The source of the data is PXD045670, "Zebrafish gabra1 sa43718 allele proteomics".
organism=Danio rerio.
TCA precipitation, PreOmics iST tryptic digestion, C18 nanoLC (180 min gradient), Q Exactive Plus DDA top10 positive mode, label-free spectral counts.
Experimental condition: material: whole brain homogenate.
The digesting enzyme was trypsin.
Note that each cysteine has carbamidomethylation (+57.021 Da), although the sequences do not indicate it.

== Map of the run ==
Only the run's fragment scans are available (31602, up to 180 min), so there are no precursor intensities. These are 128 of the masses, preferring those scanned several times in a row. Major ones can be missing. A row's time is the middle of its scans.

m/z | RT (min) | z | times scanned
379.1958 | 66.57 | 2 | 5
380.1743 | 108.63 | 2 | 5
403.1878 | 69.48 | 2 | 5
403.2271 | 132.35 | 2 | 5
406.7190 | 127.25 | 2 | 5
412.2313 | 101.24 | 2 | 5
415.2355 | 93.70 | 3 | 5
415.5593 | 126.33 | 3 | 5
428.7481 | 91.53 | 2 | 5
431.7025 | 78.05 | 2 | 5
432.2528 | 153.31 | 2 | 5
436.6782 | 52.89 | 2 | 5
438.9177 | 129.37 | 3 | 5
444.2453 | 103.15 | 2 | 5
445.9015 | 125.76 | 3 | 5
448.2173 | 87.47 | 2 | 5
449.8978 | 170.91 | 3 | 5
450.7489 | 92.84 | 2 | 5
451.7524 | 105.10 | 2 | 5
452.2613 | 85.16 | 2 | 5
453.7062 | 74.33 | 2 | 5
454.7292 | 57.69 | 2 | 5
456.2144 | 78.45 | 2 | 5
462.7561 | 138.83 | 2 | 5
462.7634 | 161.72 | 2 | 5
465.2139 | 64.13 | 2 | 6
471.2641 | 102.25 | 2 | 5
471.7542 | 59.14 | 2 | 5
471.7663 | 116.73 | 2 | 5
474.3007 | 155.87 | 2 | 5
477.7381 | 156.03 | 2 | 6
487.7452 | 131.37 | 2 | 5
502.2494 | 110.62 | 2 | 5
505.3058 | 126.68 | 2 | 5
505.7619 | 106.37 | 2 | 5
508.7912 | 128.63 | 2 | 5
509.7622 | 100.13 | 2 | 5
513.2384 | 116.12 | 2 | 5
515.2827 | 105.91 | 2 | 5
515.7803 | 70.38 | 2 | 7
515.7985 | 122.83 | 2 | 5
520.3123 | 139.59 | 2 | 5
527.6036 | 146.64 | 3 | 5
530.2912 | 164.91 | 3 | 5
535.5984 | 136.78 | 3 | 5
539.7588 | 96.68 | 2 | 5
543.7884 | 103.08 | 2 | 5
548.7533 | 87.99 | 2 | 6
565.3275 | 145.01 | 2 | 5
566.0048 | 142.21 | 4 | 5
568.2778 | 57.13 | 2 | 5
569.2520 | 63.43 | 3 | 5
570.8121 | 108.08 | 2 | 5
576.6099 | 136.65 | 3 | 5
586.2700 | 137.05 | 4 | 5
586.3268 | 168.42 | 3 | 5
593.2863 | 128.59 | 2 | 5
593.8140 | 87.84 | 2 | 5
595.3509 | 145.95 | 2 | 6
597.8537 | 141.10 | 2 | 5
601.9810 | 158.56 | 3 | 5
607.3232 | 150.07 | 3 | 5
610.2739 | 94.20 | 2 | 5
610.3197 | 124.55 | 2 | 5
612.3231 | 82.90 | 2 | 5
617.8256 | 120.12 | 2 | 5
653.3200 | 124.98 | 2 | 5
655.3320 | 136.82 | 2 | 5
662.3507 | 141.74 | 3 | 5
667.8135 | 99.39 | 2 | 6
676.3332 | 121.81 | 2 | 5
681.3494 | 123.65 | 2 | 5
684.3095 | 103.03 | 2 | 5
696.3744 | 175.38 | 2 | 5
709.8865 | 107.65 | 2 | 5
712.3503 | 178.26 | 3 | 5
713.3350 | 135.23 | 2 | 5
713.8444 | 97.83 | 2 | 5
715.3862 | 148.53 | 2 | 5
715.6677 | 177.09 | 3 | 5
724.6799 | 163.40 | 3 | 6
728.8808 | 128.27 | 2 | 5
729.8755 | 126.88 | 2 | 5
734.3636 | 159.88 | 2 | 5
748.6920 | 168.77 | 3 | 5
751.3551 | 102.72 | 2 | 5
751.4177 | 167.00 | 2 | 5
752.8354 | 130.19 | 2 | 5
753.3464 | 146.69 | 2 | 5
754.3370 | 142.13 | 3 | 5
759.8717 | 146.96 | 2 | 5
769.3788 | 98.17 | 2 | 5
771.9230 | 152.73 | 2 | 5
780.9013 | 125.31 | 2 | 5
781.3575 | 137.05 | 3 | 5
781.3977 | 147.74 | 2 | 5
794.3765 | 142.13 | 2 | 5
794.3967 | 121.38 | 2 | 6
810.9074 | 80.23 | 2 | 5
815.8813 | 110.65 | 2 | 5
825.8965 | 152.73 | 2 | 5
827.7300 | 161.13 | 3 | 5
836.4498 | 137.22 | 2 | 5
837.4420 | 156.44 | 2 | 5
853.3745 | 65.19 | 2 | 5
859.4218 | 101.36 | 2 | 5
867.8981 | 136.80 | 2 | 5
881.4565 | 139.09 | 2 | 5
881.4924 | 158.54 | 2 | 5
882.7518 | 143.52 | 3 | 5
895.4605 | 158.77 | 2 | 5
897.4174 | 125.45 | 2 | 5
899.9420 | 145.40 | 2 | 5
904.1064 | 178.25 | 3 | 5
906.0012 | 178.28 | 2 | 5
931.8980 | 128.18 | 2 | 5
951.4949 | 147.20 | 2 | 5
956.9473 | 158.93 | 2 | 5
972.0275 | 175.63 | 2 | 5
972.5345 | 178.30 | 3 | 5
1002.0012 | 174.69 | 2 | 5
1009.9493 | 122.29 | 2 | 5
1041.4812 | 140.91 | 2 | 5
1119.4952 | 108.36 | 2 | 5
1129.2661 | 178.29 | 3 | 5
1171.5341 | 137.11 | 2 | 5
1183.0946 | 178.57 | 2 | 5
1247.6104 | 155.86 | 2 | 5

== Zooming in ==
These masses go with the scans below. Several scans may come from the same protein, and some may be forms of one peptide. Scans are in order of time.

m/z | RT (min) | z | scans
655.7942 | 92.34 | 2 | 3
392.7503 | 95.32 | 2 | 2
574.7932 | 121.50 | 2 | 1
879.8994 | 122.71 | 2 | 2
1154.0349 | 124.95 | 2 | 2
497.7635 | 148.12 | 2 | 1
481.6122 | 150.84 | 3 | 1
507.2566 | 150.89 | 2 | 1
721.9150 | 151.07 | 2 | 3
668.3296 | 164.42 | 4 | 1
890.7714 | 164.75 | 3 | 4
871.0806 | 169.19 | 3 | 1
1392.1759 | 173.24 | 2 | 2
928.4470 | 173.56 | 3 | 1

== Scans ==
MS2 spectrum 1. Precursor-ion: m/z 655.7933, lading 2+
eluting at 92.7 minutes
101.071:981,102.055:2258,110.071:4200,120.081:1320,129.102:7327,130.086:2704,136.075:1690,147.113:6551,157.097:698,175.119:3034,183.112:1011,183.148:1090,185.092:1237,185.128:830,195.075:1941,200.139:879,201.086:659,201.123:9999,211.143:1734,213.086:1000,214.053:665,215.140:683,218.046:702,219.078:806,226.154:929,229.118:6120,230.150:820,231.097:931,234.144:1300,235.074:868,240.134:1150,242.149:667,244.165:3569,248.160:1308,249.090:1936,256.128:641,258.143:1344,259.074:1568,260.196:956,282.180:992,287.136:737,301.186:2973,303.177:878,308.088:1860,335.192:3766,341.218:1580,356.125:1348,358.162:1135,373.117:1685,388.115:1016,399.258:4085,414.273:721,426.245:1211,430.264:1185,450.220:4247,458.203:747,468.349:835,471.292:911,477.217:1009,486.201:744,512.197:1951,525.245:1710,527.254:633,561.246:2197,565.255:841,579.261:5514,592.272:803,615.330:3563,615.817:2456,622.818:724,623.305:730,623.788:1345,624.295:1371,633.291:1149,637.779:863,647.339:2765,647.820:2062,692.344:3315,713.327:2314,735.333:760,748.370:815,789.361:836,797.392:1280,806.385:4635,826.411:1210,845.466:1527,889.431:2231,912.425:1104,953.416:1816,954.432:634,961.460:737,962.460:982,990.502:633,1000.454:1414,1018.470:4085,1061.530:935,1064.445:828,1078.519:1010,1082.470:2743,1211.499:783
Candidate sequences:
1. VEEM[Oxidation]NLEDSTK	very high
From: a variant or close relative of Calcium-transporting ATPase (atp2a1, Q642Z0)
Assignments: 102.055 is imm E; 129.102 is y1-H2O; 130.086 is y1-NH3; 147.113 is y1; 201.123 is a2; 229.118 is b2; 230.150 is y2-H2O; 248.160 is y2; 335.192 is y3; 358.162 is b3; 450.220 is y4; 477.217 is y8²⁺; 561.246 is y5-H2O; 579.261 is y5; 623.788 is prec-CH4SO²⁺; 624.295 is prec-CH4SO²⁺ M+1; 692.344 is y6; 789.361 is y7-NH3; 806.385 is y7; 953.416 is y8; 1018.470 is y9-CH4SO; 1064.445 is y9-H2O; 1082.470 is y9; 1211.499 is y10

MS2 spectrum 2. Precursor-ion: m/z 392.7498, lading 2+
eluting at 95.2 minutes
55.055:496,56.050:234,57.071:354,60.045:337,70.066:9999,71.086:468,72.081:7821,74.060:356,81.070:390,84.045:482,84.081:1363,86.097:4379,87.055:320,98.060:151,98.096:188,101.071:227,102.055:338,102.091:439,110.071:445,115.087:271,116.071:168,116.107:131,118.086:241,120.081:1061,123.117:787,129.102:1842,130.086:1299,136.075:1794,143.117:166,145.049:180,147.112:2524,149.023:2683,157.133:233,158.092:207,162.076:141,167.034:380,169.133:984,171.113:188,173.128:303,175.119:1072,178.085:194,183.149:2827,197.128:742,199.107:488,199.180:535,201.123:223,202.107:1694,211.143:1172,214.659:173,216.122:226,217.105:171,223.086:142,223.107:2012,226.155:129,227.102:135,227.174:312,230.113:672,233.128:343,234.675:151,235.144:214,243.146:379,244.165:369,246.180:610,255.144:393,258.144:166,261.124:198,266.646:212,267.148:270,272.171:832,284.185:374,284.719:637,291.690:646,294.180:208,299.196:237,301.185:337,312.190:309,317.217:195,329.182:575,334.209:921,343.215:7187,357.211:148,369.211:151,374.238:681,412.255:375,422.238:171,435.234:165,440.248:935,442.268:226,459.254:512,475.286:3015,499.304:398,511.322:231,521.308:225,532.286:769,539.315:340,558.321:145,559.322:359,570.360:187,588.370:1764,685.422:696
Candidate sequences:
1. VPLTGAVK	very high
From: a variant or close relative of Calcium-transporting ATPase (atp2a1, Q642Z0)
Assignments: 70.066 is imm P; 72.081 is imm V; 74.060 is imm T; 84.081 is imm K-NH3; 86.097 is imm L/I; 129.102 is y1-H2O; 130.086 is y1-NH3; 143.117 is int AV-CO; 147.112 is y1; 169.133 is a2; 171.113 is int AV; 183.149 is int PL-CO; 197.128 is b2; 211.143 is int PL; 230.113 is int TGA; 246.180 is y2; 294.180 is int PLT-H2O; 312.190 is int PLT; 317.217 is y3; 329.182 is int TGAV; 334.209 is y7-H2O²⁺; 343.215 is y7²⁺; 357.211 is y4-NH3; 369.211 is int PLTG; 374.238 is y4; 440.248 is int PLTGA; 475.286 is y5; 511.322 is a6; 521.308 is b6-H2O; 539.315 is b6; 570.360 is y6-H2O; 588.370 is y6; 685.422 is y7

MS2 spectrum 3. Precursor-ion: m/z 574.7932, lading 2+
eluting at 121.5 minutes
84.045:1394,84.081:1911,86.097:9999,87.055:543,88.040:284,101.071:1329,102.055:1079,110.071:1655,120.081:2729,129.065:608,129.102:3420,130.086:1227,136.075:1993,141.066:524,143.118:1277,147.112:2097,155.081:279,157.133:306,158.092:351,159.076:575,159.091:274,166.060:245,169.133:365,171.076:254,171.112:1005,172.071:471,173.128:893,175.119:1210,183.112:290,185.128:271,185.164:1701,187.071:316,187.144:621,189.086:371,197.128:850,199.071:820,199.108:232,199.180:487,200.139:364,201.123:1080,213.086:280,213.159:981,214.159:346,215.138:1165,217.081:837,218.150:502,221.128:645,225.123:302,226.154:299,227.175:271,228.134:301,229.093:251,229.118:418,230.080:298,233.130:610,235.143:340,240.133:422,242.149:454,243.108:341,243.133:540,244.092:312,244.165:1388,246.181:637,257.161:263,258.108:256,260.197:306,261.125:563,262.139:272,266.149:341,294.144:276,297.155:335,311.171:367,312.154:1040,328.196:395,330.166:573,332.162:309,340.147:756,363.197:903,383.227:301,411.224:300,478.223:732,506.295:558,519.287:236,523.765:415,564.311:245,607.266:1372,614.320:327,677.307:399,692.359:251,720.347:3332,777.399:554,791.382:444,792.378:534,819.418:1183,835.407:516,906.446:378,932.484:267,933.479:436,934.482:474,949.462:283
Candidate sequences:
1. ESLVLEDSTR	very high
From: a variant or close relative of Calcium-transporting ATPase (atp2a1, Q642Z0)
Assignments: 84.045 is imm E-H2O; 86.097 is imm L/I; 88.040 is imm D; 102.055 is a1; 158.092 is y1-NH3; 175.119 is y1; 189.086 is a2; 199.071 is b2-H2O; 217.081 is b2; 312.154 is b3-H2O; 330.166 is b3; 363.197 is y3; 411.224 is b4-H2O; 478.223 is y4; 607.266 is y5; 720.347 is y6; 819.418 is y7

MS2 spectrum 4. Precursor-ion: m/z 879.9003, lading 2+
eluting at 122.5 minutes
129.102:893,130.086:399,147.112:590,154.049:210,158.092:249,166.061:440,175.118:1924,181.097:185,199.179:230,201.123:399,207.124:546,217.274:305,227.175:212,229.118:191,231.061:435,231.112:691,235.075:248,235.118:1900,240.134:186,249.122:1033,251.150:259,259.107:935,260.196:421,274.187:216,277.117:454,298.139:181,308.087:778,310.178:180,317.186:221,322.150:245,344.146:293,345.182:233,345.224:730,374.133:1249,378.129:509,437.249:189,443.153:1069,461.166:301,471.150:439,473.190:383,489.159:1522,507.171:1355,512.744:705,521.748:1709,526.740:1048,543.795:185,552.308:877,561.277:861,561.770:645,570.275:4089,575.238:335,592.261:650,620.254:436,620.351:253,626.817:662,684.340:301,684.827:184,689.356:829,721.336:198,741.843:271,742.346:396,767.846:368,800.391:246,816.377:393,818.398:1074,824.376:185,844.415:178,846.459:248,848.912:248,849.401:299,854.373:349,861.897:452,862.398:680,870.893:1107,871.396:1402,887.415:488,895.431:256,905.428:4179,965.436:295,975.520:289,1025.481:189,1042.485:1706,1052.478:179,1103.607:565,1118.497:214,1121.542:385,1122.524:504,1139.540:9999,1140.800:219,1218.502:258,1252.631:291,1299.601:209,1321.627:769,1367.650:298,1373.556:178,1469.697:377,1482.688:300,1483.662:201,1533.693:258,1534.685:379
Candidate sequences:
1. EFDDLPHSEQSEAVR	very high
From: a variant or close relative of Calcium-transporting ATPase (atp2a1, Q642Z0)
Assignments: 158.092 is y1-NH3; 175.118 is y1; 201.123 is int DL-CO; 207.124 is int PH-CO; 229.118 is int DL; 231.061 is int DD; 235.118 is int PH; 249.122 is a2; 259.107 is b2-H2O; 274.187 is y2; 277.117 is b2; 322.150 is int PHS; 344.146 is int DDL; 345.224 is y3; 374.133 is b3-H2O; 378.129 is int FDD; 489.159 is b4-H2O; 507.171 is b4; 512.744 is y9-H2O²⁺; 521.748 is y9²⁺; 570.275 is y10²⁺; 592.261 is a5; 620.254 is b5; 626.817 is y11²⁺; 689.356 is y6; 741.843 is y13²⁺; 742.346 is y13²⁺ M+1; 800.391 is y7-H2O; 818.398 is y7; 854.373 is b7; 870.893 is prec-H2O²⁺; 871.396 is prec-H2O²⁺ M+1; 887.415 is y8-H2O; 905.428 is y8; 1042.485 is y9; 1122.524 is y10-NH3; 1139.540 is y10; 1252.631 is y11; 1367.650 is y12; 1482.688 is y13

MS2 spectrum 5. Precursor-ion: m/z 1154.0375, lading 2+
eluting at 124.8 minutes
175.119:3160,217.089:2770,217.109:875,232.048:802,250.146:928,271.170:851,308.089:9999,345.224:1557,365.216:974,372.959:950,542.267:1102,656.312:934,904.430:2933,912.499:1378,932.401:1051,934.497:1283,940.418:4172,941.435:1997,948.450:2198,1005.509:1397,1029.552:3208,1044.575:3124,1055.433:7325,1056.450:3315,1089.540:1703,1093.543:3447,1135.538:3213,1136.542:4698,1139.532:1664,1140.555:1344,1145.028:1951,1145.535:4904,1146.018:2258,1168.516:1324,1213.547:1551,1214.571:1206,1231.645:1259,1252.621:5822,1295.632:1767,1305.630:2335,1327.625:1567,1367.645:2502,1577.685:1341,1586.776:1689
Against scan 4, this peptide measures about 548.27 Da heavier. Shared peaks include scan 4's y1, y3, y10, y11 and y12. Shifted by that mass: scan 4's b4 to 1055.433 (b9 here), b5 to 1168.516 (b10 here).
Candidate sequences:
1. AYTGREFDDLPHSEQSEAVR	high
From: a variant or close relative of Calcium-transporting ATPase (atp2a1, Q642Z0)
Assignments: 175.119 is y1; 345.224 is y3; 940.418 is b8; 1055.433 is b9; 1139.532 is y10; 1145.028 is prec-H2O²⁺; 1145.535 is prec-NH3²⁺; 1168.516 is b10; 1252.621 is y11; 1367.645 is y12

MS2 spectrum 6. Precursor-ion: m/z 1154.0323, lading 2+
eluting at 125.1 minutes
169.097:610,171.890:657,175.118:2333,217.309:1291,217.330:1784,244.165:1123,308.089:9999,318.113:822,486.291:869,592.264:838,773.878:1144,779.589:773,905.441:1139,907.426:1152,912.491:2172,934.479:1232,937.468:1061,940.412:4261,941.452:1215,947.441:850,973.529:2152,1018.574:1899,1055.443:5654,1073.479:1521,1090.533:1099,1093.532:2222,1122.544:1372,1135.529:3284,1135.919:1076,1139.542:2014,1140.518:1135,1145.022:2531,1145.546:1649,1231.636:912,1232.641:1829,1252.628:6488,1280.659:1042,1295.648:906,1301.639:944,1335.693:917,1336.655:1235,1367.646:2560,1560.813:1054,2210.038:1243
Same precursor as scan 5 and at about the same time. The peaks in common include that scan's b8, b9, y1, y10, y11 and y12.
Candidate sequences:
1. AYTGREFDDLPHSEQSEAVR	high
From: a variant or close relative of Calcium-transporting ATPase (atp2a1, Q642Z0)
Assignments: 175.118 is y1; 905.441 is y8; 940.412 is b8; 1055.443 is b9; 1139.542 is y10; 1145.022 is prec-H2O²⁺; 1252.628 is y11; 1367.646 is y12

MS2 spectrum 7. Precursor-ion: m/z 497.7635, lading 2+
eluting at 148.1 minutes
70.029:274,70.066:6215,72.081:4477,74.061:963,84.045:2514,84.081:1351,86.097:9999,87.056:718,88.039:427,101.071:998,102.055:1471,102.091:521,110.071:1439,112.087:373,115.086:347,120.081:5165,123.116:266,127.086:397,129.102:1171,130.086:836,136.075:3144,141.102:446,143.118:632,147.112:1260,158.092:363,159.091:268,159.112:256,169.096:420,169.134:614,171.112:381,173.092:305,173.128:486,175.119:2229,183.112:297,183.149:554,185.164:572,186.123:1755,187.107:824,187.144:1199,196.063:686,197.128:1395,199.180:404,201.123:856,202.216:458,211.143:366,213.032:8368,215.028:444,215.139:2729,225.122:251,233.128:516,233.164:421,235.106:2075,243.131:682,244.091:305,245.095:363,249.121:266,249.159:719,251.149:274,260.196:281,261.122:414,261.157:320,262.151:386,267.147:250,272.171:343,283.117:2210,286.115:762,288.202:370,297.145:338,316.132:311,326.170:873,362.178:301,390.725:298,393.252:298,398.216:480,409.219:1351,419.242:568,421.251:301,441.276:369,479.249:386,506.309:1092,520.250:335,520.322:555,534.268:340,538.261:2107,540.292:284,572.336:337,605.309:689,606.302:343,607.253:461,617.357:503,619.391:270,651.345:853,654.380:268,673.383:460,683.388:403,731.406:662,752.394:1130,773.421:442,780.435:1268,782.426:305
Candidate sequences:
1. ELTLEFSR	very high
From: a variant or close relative of Calcium-transporting ATPase (atp2a1, Q642Z0)
Assignments: 74.061 is imm T; 84.045 is imm E-H2O; 86.097 is imm L/I; 102.055 is a1; 112.087 is imm R-NH3; 120.081 is imm F; 158.092 is y1-NH3; 175.119 is y1; 215.139 is a2; 225.122 is b2-H2O; 243.131 is b2; 261.122 is y4-NH3²⁺; 262.151 is y2; 326.170 is b3-H2O; 409.219 is y3; 520.250 is y4-H2O; 538.261 is y4; 651.345 is y5; 752.394 is y6

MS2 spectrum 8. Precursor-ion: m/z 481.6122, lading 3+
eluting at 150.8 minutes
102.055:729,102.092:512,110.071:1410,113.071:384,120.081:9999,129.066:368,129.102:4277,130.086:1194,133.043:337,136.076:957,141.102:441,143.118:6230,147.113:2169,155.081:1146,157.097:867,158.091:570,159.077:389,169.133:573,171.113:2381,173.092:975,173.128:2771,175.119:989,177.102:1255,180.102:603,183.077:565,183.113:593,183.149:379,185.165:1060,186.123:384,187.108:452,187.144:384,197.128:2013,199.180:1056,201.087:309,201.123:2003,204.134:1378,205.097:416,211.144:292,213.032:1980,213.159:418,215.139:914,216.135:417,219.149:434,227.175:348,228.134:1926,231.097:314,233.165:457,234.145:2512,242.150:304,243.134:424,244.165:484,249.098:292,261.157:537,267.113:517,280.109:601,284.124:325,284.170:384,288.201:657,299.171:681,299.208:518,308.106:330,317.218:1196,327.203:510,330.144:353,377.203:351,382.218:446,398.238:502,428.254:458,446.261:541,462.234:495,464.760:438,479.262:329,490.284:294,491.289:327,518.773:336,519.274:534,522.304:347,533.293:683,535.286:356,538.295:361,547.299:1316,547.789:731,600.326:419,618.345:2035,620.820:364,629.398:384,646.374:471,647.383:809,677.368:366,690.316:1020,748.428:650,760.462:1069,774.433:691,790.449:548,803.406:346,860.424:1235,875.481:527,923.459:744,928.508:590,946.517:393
Candidate sequences:
1. AVGVAVATGVATEIGK	very high
From: a variant or close relative of Calcium-transporting ATPase (atp2a1, Q642Z0)
Assignments: 102.055 is imm E; 129.102 is y1-H2O; 130.086 is y1-NH3; 143.118 is a2; 147.113 is y1; 171.113 is b2; 186.123 is y2-H2O; 187.108 is y2-NH3; 204.134 is y2; 228.134 is b3; 242.150 is int AVA; 299.208 is y3-H2O; 317.218 is y3; 327.203 is b4; 398.238 is b5; 428.254 is y4-H2O; 446.261 is y4; 464.760 is y10-H2O²⁺; 618.345 is y6; 774.433 is y8; 875.481 is y9; 928.508 is y10-H2O; 946.517 is y10

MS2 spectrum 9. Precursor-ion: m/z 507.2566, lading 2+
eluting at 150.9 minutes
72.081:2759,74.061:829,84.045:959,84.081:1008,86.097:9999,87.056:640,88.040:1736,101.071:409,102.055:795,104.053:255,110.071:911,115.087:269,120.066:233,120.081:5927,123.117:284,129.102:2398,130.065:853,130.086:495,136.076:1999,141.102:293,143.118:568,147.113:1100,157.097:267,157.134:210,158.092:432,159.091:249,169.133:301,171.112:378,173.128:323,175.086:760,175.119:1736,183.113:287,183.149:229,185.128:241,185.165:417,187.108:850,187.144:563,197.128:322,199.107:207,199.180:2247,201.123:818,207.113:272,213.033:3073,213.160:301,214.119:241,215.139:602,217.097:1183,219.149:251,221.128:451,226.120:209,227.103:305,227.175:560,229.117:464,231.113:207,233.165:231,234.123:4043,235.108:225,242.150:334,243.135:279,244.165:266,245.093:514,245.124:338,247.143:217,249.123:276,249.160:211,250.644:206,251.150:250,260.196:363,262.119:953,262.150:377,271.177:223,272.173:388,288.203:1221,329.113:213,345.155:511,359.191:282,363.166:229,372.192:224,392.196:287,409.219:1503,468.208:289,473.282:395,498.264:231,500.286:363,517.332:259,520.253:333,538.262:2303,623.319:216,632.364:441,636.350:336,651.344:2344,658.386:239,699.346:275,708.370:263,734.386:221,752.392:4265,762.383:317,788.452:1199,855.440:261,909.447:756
Candidate sequences:
1. NFTLEFSR	very high
From: a variant or close relative of Calcium-transporting ATPase (atp2a1, Q642Z0)
Assignments: 74.061 is imm T; 84.045 is imm E-H2O; 86.097 is imm L/I; 87.056 is a1; 102.055 is imm E; 120.081 is imm F; 158.092 is y1-NH3; 175.119 is y1; 187.144 is int TL-CO; 197.128 is int TL-H2O; 207.113 is int FS-CO; 215.139 is int TL; 217.097 is int FS-H2O; 221.128 is int FT-CO; 231.113 is int FT-H2O; 234.123 is a2; 235.108 is int FS; 243.135 is int LE; 245.093 is b2-NH3; 245.124 is y2-NH3; 249.123 is int FT; 262.119 is b2; 262.150 is y2; 345.155 is b3-H2O; 363.166 is b3; 392.196 is y3-NH3; 409.219 is y3; 520.253 is y4-H2O; 538.262 is y4; 651.344 is y5; 734.386 is y6-H2O; 752.392 is y6

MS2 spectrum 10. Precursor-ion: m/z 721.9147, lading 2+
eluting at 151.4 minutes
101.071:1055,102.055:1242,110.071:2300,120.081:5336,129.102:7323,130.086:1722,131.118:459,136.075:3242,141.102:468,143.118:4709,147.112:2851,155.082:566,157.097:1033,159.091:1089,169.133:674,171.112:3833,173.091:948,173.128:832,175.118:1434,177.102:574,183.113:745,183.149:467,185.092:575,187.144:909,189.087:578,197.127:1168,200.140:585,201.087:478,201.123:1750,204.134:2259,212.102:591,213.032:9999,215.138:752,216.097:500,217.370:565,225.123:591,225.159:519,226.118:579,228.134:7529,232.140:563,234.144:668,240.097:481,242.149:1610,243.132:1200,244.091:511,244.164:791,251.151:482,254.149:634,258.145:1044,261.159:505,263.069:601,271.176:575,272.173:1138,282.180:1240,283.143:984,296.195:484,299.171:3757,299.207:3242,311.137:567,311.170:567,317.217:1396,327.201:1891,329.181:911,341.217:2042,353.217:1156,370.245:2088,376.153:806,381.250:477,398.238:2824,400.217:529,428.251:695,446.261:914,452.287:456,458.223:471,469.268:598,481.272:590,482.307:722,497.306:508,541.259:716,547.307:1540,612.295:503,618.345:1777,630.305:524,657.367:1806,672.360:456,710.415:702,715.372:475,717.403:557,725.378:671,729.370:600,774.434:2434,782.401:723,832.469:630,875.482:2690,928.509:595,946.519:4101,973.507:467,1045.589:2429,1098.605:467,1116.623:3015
The same neutral mass as scan 8, at another charge. Recurring here: scan 8's y1, y2, y3, y4, y6, y8, y9 and y10.
Candidate sequences:
1. AVGVAVATGVATEIGK	very high
From: a variant or close relative of Calcium-transporting ATPase (atp2a1, Q642Z0)
Assignments: 102.055 is imm E; 129.102 is y1-H2O; 130.086 is y1-NH3; 143.118 is a2; 147.112 is y1; 171.112 is b2; 200.140 is a3; 204.134 is y2; 228.134 is b3; 242.149 is int AVA; 258.145 is int TGV; 299.207 is y3-H2O; 317.217 is y3; 327.201 is b4; 329.181 is int VATG; 341.217 is int VAVA; 370.245 is a5; 398.238 is b5; 428.251 is y4-H2O; 446.261 is y4; 497.306 is b6; 547.307 is y5; 618.345 is y6; 774.434 is y8; 875.482 is y9; 928.509 is y10-H2O; 946.519 is y10; 1045.589 is y11; 1098.605 is y12-H2O; 1116.623 is y12

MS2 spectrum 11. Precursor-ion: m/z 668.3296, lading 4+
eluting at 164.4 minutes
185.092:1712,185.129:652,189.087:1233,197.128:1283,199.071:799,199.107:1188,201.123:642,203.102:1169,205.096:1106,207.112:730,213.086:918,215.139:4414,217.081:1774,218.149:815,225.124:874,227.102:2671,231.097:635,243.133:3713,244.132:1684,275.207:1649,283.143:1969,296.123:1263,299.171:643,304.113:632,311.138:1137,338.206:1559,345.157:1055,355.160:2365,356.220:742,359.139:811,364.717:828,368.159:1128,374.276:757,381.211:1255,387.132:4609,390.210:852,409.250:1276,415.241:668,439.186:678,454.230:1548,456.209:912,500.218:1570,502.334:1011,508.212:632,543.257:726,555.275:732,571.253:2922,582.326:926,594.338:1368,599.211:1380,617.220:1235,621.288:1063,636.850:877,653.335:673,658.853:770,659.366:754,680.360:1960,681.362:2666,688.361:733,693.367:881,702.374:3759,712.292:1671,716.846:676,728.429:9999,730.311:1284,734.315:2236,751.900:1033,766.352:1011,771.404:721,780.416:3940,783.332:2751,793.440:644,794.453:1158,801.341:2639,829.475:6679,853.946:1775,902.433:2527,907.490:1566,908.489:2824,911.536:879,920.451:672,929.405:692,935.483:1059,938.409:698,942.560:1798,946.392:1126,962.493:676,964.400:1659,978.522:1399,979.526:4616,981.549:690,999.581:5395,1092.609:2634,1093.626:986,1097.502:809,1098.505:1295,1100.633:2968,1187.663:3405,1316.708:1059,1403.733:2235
Candidate sequences:
1. ETPECLAYFGVSESTGLTPEQVKK	very high
From: Calcium-transporting ATPase (atp2a1, Q642Z0)
Assignments: 185.129 is int LA; 189.087 is int ST; 197.128 is int LT-H2O; 199.071 is int SE-H2O; 199.107 is int TP; 203.102 is a2; 205.096 is int FG; 213.086 is b2-H2O; 215.139 is int LT; 217.081 is int SE; 227.102 is int PE; 231.097 is b2; 275.207 is y2; 283.143 is int YF-CO; 304.113 is int SES; 311.138 is int YF; 345.157 is int CLA; 355.160 is int PEQ; 364.717 is y6²⁺; 368.159 is int YFG; 374.276 is y3; 387.132 is int PEC; 415.241 is y7²⁺; 439.186 is b4-H2O; 454.230 is int PEQV; 456.209 is int TPEQ; 500.218 is int PECL; 502.334 is y4; 571.253 is int PECLA; 582.326 is int PEQVK; 594.338 is y11²⁺; 599.211 is b5-H2O; 617.220 is b5; 658.853 is y12²⁺; 693.367 is y13-H2O²⁺; 702.374 is y13²⁺; 712.292 is b6-H2O; 728.429 is y6; 730.311 is b6; 734.315 is int PECLAY; 751.900 is y14²⁺; 771.404 is y15-H2O²⁺; 780.416 is y15²⁺; 783.332 is b7-H2O; 801.341 is b7; 829.475 is y7; 853.946 is y16²⁺; 935.483 is y17²⁺; 942.560 is y8; 946.392 is b8-H2O; 962.493 is y18-NH3²⁺; 964.400 is b8; 999.581 is y9; 1100.633 is y10; 1187.663 is y11; 1316.708 is y12; 1403.733 is y13
Another precursor seems to contribute: ELIANLGEIYAK (2+, m/z 667.37): 218.149 is y2; 243.133 is b2; 356.220 is b3; 381.211 is y3; 680.360 is y6; 793.440 is y7; 907.490 is y8; 978.522 is y9

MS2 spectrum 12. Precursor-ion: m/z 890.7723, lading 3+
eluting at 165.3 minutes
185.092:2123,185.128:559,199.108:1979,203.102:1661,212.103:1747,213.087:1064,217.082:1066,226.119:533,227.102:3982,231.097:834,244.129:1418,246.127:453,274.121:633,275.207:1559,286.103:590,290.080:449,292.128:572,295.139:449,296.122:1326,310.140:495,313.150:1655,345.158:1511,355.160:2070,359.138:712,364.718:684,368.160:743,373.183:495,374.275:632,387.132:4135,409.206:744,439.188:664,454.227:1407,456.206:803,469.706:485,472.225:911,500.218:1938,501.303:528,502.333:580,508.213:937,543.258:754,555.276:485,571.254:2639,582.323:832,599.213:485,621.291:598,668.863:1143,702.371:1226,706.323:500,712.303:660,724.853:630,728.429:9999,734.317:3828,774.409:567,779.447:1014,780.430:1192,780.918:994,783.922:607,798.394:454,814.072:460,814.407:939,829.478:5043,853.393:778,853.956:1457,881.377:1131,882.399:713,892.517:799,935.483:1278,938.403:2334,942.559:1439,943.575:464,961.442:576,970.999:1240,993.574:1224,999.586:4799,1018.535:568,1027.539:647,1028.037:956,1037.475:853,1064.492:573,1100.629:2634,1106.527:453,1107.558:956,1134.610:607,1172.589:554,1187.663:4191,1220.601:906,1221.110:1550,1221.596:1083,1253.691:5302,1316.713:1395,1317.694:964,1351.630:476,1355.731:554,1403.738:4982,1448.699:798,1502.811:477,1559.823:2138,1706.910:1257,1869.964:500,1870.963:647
Same neutral mass as scan 11, at another charge. The peaks in common include that scan's y9, y10, y11, y12, y13, y13²⁺, y16²⁺ and y17²⁺.
Candidate sequences:
1. ETPECLAYFGVSESTGLTPEQVKK	very high
From: Calcium-transporting ATPase (atp2a1, Q642Z0)
Assignments: 185.128 is int LA; 199.108 is int TP; 203.102 is a2; 213.087 is b2-H2O; 217.082 is int SE; 226.119 is int GVS-H2O; 227.102 is int PE; 231.097 is b2; 244.129 is int GVS; 246.127 is int CL-CO; 274.121 is int CL; 275.207 is y2; 290.080 is int EC; 310.140 is b3-H2O; 345.158 is int CLA; 355.160 is int PEQ; 364.718 is y6²⁺; 368.160 is int YFG; 374.275 is y3; 387.132 is int PEC; 454.227 is int PEQV; 456.206 is int TPEQ; 500.218 is int PECL; 502.333 is y4; 571.254 is int PECLA; 582.323 is int PEQVK; 599.213 is b5-H2O; 702.371 is y13²⁺; 712.303 is b6-H2O; 728.429 is y6; 734.317 is int PECLAY; 814.072 is y22³⁺; 814.407 is y22³⁺ M+1; 829.478 is y7; 853.956 is y16²⁺; 935.483 is y17²⁺; 942.559 is y8; 970.999 is y18²⁺; 999.586 is y9; 1018.535 is y19-H2O²⁺; 1027.539 is y19²⁺; 1028.037 is y19²⁺ M+1; 1100.629 is y10; 1107.558 is y20²⁺; 1187.663 is y11; 1220.601 is y22²⁺; 1221.110 is y22²⁺ M+1; 1316.713 is y12; 1403.738 is y13; 1502.811 is y14; 1559.823 is y15; 1706.910 is y16; 1869.964 is y17; 1870.963 is y17 M+1

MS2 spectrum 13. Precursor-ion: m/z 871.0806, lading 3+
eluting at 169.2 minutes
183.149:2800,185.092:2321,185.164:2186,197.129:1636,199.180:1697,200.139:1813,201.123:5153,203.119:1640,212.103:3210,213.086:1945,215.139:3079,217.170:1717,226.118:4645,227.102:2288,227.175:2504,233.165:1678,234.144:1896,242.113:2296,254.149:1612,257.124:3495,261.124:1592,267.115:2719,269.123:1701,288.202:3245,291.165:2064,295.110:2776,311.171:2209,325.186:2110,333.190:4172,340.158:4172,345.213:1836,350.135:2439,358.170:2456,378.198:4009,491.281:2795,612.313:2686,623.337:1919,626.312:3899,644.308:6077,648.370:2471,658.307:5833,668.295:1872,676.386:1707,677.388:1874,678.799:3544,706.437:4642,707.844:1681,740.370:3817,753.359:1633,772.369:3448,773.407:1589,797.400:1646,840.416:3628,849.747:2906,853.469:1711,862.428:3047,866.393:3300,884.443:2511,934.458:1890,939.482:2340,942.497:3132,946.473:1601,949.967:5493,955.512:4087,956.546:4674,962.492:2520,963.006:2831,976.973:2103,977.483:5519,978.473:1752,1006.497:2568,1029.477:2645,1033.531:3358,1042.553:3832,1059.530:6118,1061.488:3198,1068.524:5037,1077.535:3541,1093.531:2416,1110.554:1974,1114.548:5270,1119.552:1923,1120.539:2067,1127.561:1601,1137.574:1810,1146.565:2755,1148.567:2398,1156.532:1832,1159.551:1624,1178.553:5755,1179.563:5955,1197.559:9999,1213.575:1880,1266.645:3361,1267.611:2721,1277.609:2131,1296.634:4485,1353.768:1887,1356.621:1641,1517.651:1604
Candidate sequences:
1. M[Oxidation]FVIDRIDGDHVELDSFDISGSK	very high
From: a variant or close relative of Calcium-transporting ATPase (atp2a1, Q642Z0)
Assignments: 234.144 is y2; 267.115 is a2; 291.165 is y3; 295.110 is b2; 350.135 is int DSF; 378.198 is y4; 491.281 is y5; 658.307 is b11²⁺; 707.844 is b12²⁺; 772.369 is b13²⁺; 840.416 is y8; 849.747 is prec-CH4SO³⁺; 1006.497 is b8; 1068.524 is y10; 1114.548 is b10-CH4SO; 1178.553 is b10; 1179.563 is y11-H2O; 1197.559 is y11; 1296.634 is y12

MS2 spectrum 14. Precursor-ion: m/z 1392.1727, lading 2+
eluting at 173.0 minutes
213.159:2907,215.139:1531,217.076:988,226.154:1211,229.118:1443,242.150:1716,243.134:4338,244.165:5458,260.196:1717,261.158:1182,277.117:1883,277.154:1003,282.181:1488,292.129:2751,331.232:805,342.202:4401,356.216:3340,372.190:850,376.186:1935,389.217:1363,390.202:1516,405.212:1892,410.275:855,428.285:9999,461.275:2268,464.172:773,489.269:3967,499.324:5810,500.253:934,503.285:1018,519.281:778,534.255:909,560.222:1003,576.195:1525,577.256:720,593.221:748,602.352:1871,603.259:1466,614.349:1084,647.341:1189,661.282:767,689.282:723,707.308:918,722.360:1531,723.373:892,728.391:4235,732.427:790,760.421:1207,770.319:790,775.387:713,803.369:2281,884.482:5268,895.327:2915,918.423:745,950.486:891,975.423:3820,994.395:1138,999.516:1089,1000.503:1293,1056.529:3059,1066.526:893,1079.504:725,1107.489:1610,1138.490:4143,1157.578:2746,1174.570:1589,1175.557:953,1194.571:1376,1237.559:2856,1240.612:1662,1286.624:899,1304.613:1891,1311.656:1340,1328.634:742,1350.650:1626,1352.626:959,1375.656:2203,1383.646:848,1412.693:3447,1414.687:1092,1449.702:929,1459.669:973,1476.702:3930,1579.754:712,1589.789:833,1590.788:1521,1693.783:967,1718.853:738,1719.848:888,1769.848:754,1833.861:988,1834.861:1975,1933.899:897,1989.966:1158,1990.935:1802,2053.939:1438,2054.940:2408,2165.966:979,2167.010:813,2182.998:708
Candidate sequences:
1. IVEFLQGYDEITAM[Oxidation]TGDGVNDAPALK	very high
From: a variant or close relative of Calcium-transporting ATPase (atp2a1, Q642Z0)
Assignments: 213.159 is b2; 260.196 is y2; 282.181 is int PAL; 331.232 is y3; 342.202 is b3; 372.190 is int EFL-H2O; 376.186 is int VEF; 389.217 is int FLQ; 390.202 is int EFL; 410.275 is y4-H2O; 428.285 is y4; 461.275 is a4; 489.269 is b4; 499.324 is y5; 602.352 is b5; 614.349 is y6; 728.391 is y7; 884.482 is y9; 950.486 is b8; 999.516 is y10; 1056.529 is y11; 1157.578 is y12; 1194.571 is b10; 1240.612 is y13-CH4SO; 1304.613 is y13; 1311.656 is y14-CH4SO; 1375.656 is y14; 1383.646 is prec-NH3²⁺; 1412.693 is y15-CH4SO; 1459.669 is y15-NH3; 1476.702 is y15; 1589.789 is y16; 1590.788 is y16 M+1; 1769.848 is y18-CH4SO; 1833.861 is y18; 1834.861 is y18 M+1; 2053.939 is y20; 2054.940 is y20 M+1

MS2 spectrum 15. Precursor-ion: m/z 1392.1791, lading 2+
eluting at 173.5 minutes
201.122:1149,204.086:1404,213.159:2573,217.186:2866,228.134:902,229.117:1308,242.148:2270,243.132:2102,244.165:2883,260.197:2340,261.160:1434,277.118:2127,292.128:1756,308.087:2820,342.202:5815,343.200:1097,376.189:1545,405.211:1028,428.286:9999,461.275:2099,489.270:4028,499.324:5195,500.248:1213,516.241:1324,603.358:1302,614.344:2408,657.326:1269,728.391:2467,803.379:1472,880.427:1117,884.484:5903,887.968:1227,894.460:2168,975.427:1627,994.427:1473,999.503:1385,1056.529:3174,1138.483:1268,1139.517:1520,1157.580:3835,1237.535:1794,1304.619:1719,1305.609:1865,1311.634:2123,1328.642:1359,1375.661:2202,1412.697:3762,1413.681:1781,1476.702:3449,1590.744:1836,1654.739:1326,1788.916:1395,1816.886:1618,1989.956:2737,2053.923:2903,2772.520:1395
Same precursor as scan 14. The peaks in common include that scan's y9, y10, y11, y12, y13, y14, y15 and y20.
Candidate sequences:
1. IVEFLQGYDEITAM[Oxidation]TGDGVNDAPALK	very high
From: a variant or close relative of Calcium-transporting ATPase (atp2a1, Q642Z0)
Assignments: 201.122 is int VE-CO; 213.159 is b2; 229.117 is int VE; 242.148 is int LQ; 243.132 is int EI; 260.197 is y2; 261.160 is int FL; 277.118 is int EF; 342.202 is b3; 376.189 is int VEF; 428.286 is y4; 461.275 is a4; 489.270 is b4; 499.324 is y5; 614.344 is y6; 728.391 is y7; 884.484 is y9; 999.503 is y10; 1056.529 is y11; 1139.517 is y22-NH3²⁺; 1157.580 is y12; 1304.619 is y13; 1375.661 is y14; 1412.697 is y15-CH4SO; 1476.702 is y15; 2053.923 is y20

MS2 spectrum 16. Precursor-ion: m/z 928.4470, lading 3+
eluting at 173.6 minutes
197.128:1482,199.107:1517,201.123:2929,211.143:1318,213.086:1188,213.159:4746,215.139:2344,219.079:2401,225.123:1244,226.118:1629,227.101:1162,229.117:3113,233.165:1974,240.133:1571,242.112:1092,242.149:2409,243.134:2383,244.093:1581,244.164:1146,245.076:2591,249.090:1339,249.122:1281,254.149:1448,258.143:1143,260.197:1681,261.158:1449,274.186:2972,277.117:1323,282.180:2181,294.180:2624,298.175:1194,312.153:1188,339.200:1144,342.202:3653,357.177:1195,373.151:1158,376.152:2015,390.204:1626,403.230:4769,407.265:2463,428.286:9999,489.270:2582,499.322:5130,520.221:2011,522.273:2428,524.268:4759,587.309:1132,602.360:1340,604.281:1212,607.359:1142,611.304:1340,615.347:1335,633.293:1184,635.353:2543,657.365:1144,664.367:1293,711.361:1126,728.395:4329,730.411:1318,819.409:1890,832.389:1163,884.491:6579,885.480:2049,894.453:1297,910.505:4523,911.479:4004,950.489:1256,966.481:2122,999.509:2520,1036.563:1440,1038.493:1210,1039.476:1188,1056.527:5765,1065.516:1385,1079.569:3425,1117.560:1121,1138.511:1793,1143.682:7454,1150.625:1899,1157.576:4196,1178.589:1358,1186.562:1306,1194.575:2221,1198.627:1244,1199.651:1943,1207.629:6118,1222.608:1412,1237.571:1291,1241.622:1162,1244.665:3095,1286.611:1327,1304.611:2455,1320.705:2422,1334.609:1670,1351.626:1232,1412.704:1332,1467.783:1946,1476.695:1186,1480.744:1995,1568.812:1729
Same neutral mass as scan 14, at another charge. Shared peaks include that scan's y5, y7, y9, y10, y11, y12, y13 and y15.
Candidate sequences:
1. IVEFLQGYDEITAM[Oxidation]TGDGVNDAPALK	high
From: a variant or close relative of Calcium-transporting ATPase (atp2a1, Q642Z0)
Assignments: 213.159 is b2; 240.133 is int APA; 260.197 is y2; 282.180 is int PAL; 342.202 is b3; 390.204 is int EFL; 428.286 is y4; 489.270 is b4; 499.322 is y5; 602.360 is b5; 711.361 is y7-NH3; 728.395 is y7; 730.411 is b6; 884.491 is y9; 950.489 is b8; 999.509 is y10; 1056.527 is y11; 1065.516 is b9; 1157.576 is y12; 1194.575 is b10; 1286.611 is y13-H2O; 1304.611 is y13; 1412.704 is y15-CH4SO; 1476.695 is y15

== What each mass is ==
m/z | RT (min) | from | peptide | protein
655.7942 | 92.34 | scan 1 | VEEM[Oxidation]NLEDSTK | a variant or close relative of atp2a1
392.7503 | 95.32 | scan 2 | VPLTGAVK | a variant or close relative of atp2a1
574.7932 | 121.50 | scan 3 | ESLVLEDSTR | a variant or close relative of atp2a1
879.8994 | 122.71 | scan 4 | EFDDLPHSEQSEAVR | a variant or close relative of atp2a1
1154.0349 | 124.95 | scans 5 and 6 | AYTGREFDDLPHSEQSEAVR | a variant or close relative of atp2a1
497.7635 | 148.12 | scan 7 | ELTLEFSR | a variant or close relative of atp2a1
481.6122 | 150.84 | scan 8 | AVGVAVATGVATEIGK | a variant or close relative of atp2a1
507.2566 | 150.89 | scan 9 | NFTLEFSR | a variant or close relative of atp2a1
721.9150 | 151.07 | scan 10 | AVGVAVATGVATEIGK | a variant or close relative of atp2a1
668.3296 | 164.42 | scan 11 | ETPECLAYFGVSESTGLTPEQVKK | atp2a1
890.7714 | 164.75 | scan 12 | ETPECLAYFGVSESTGLTPEQVKK | atp2a1
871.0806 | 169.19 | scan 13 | M[Oxidation]FVIDRIDGDHVELDSFDISGSK | a variant or close relative of atp2a1
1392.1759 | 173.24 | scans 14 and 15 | IVEFLQGYDEITAM[Oxidation]TGDGVNDAPALK | a variant or close relative of atp2a1
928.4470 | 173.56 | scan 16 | IVEFLQGYDEITAM[Oxidation]TGDGVNDAPALK | a variant or close relative of atp2a1

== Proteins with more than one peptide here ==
- Scans 1, 2, 3, 4, 5, 6, 7, 8, 9, 10, 11, 12, 13, 14, 15 and 16: 11 peptides of Calcium-transporting ATPase (atp2a1, Q642Z0) or of its close relatives.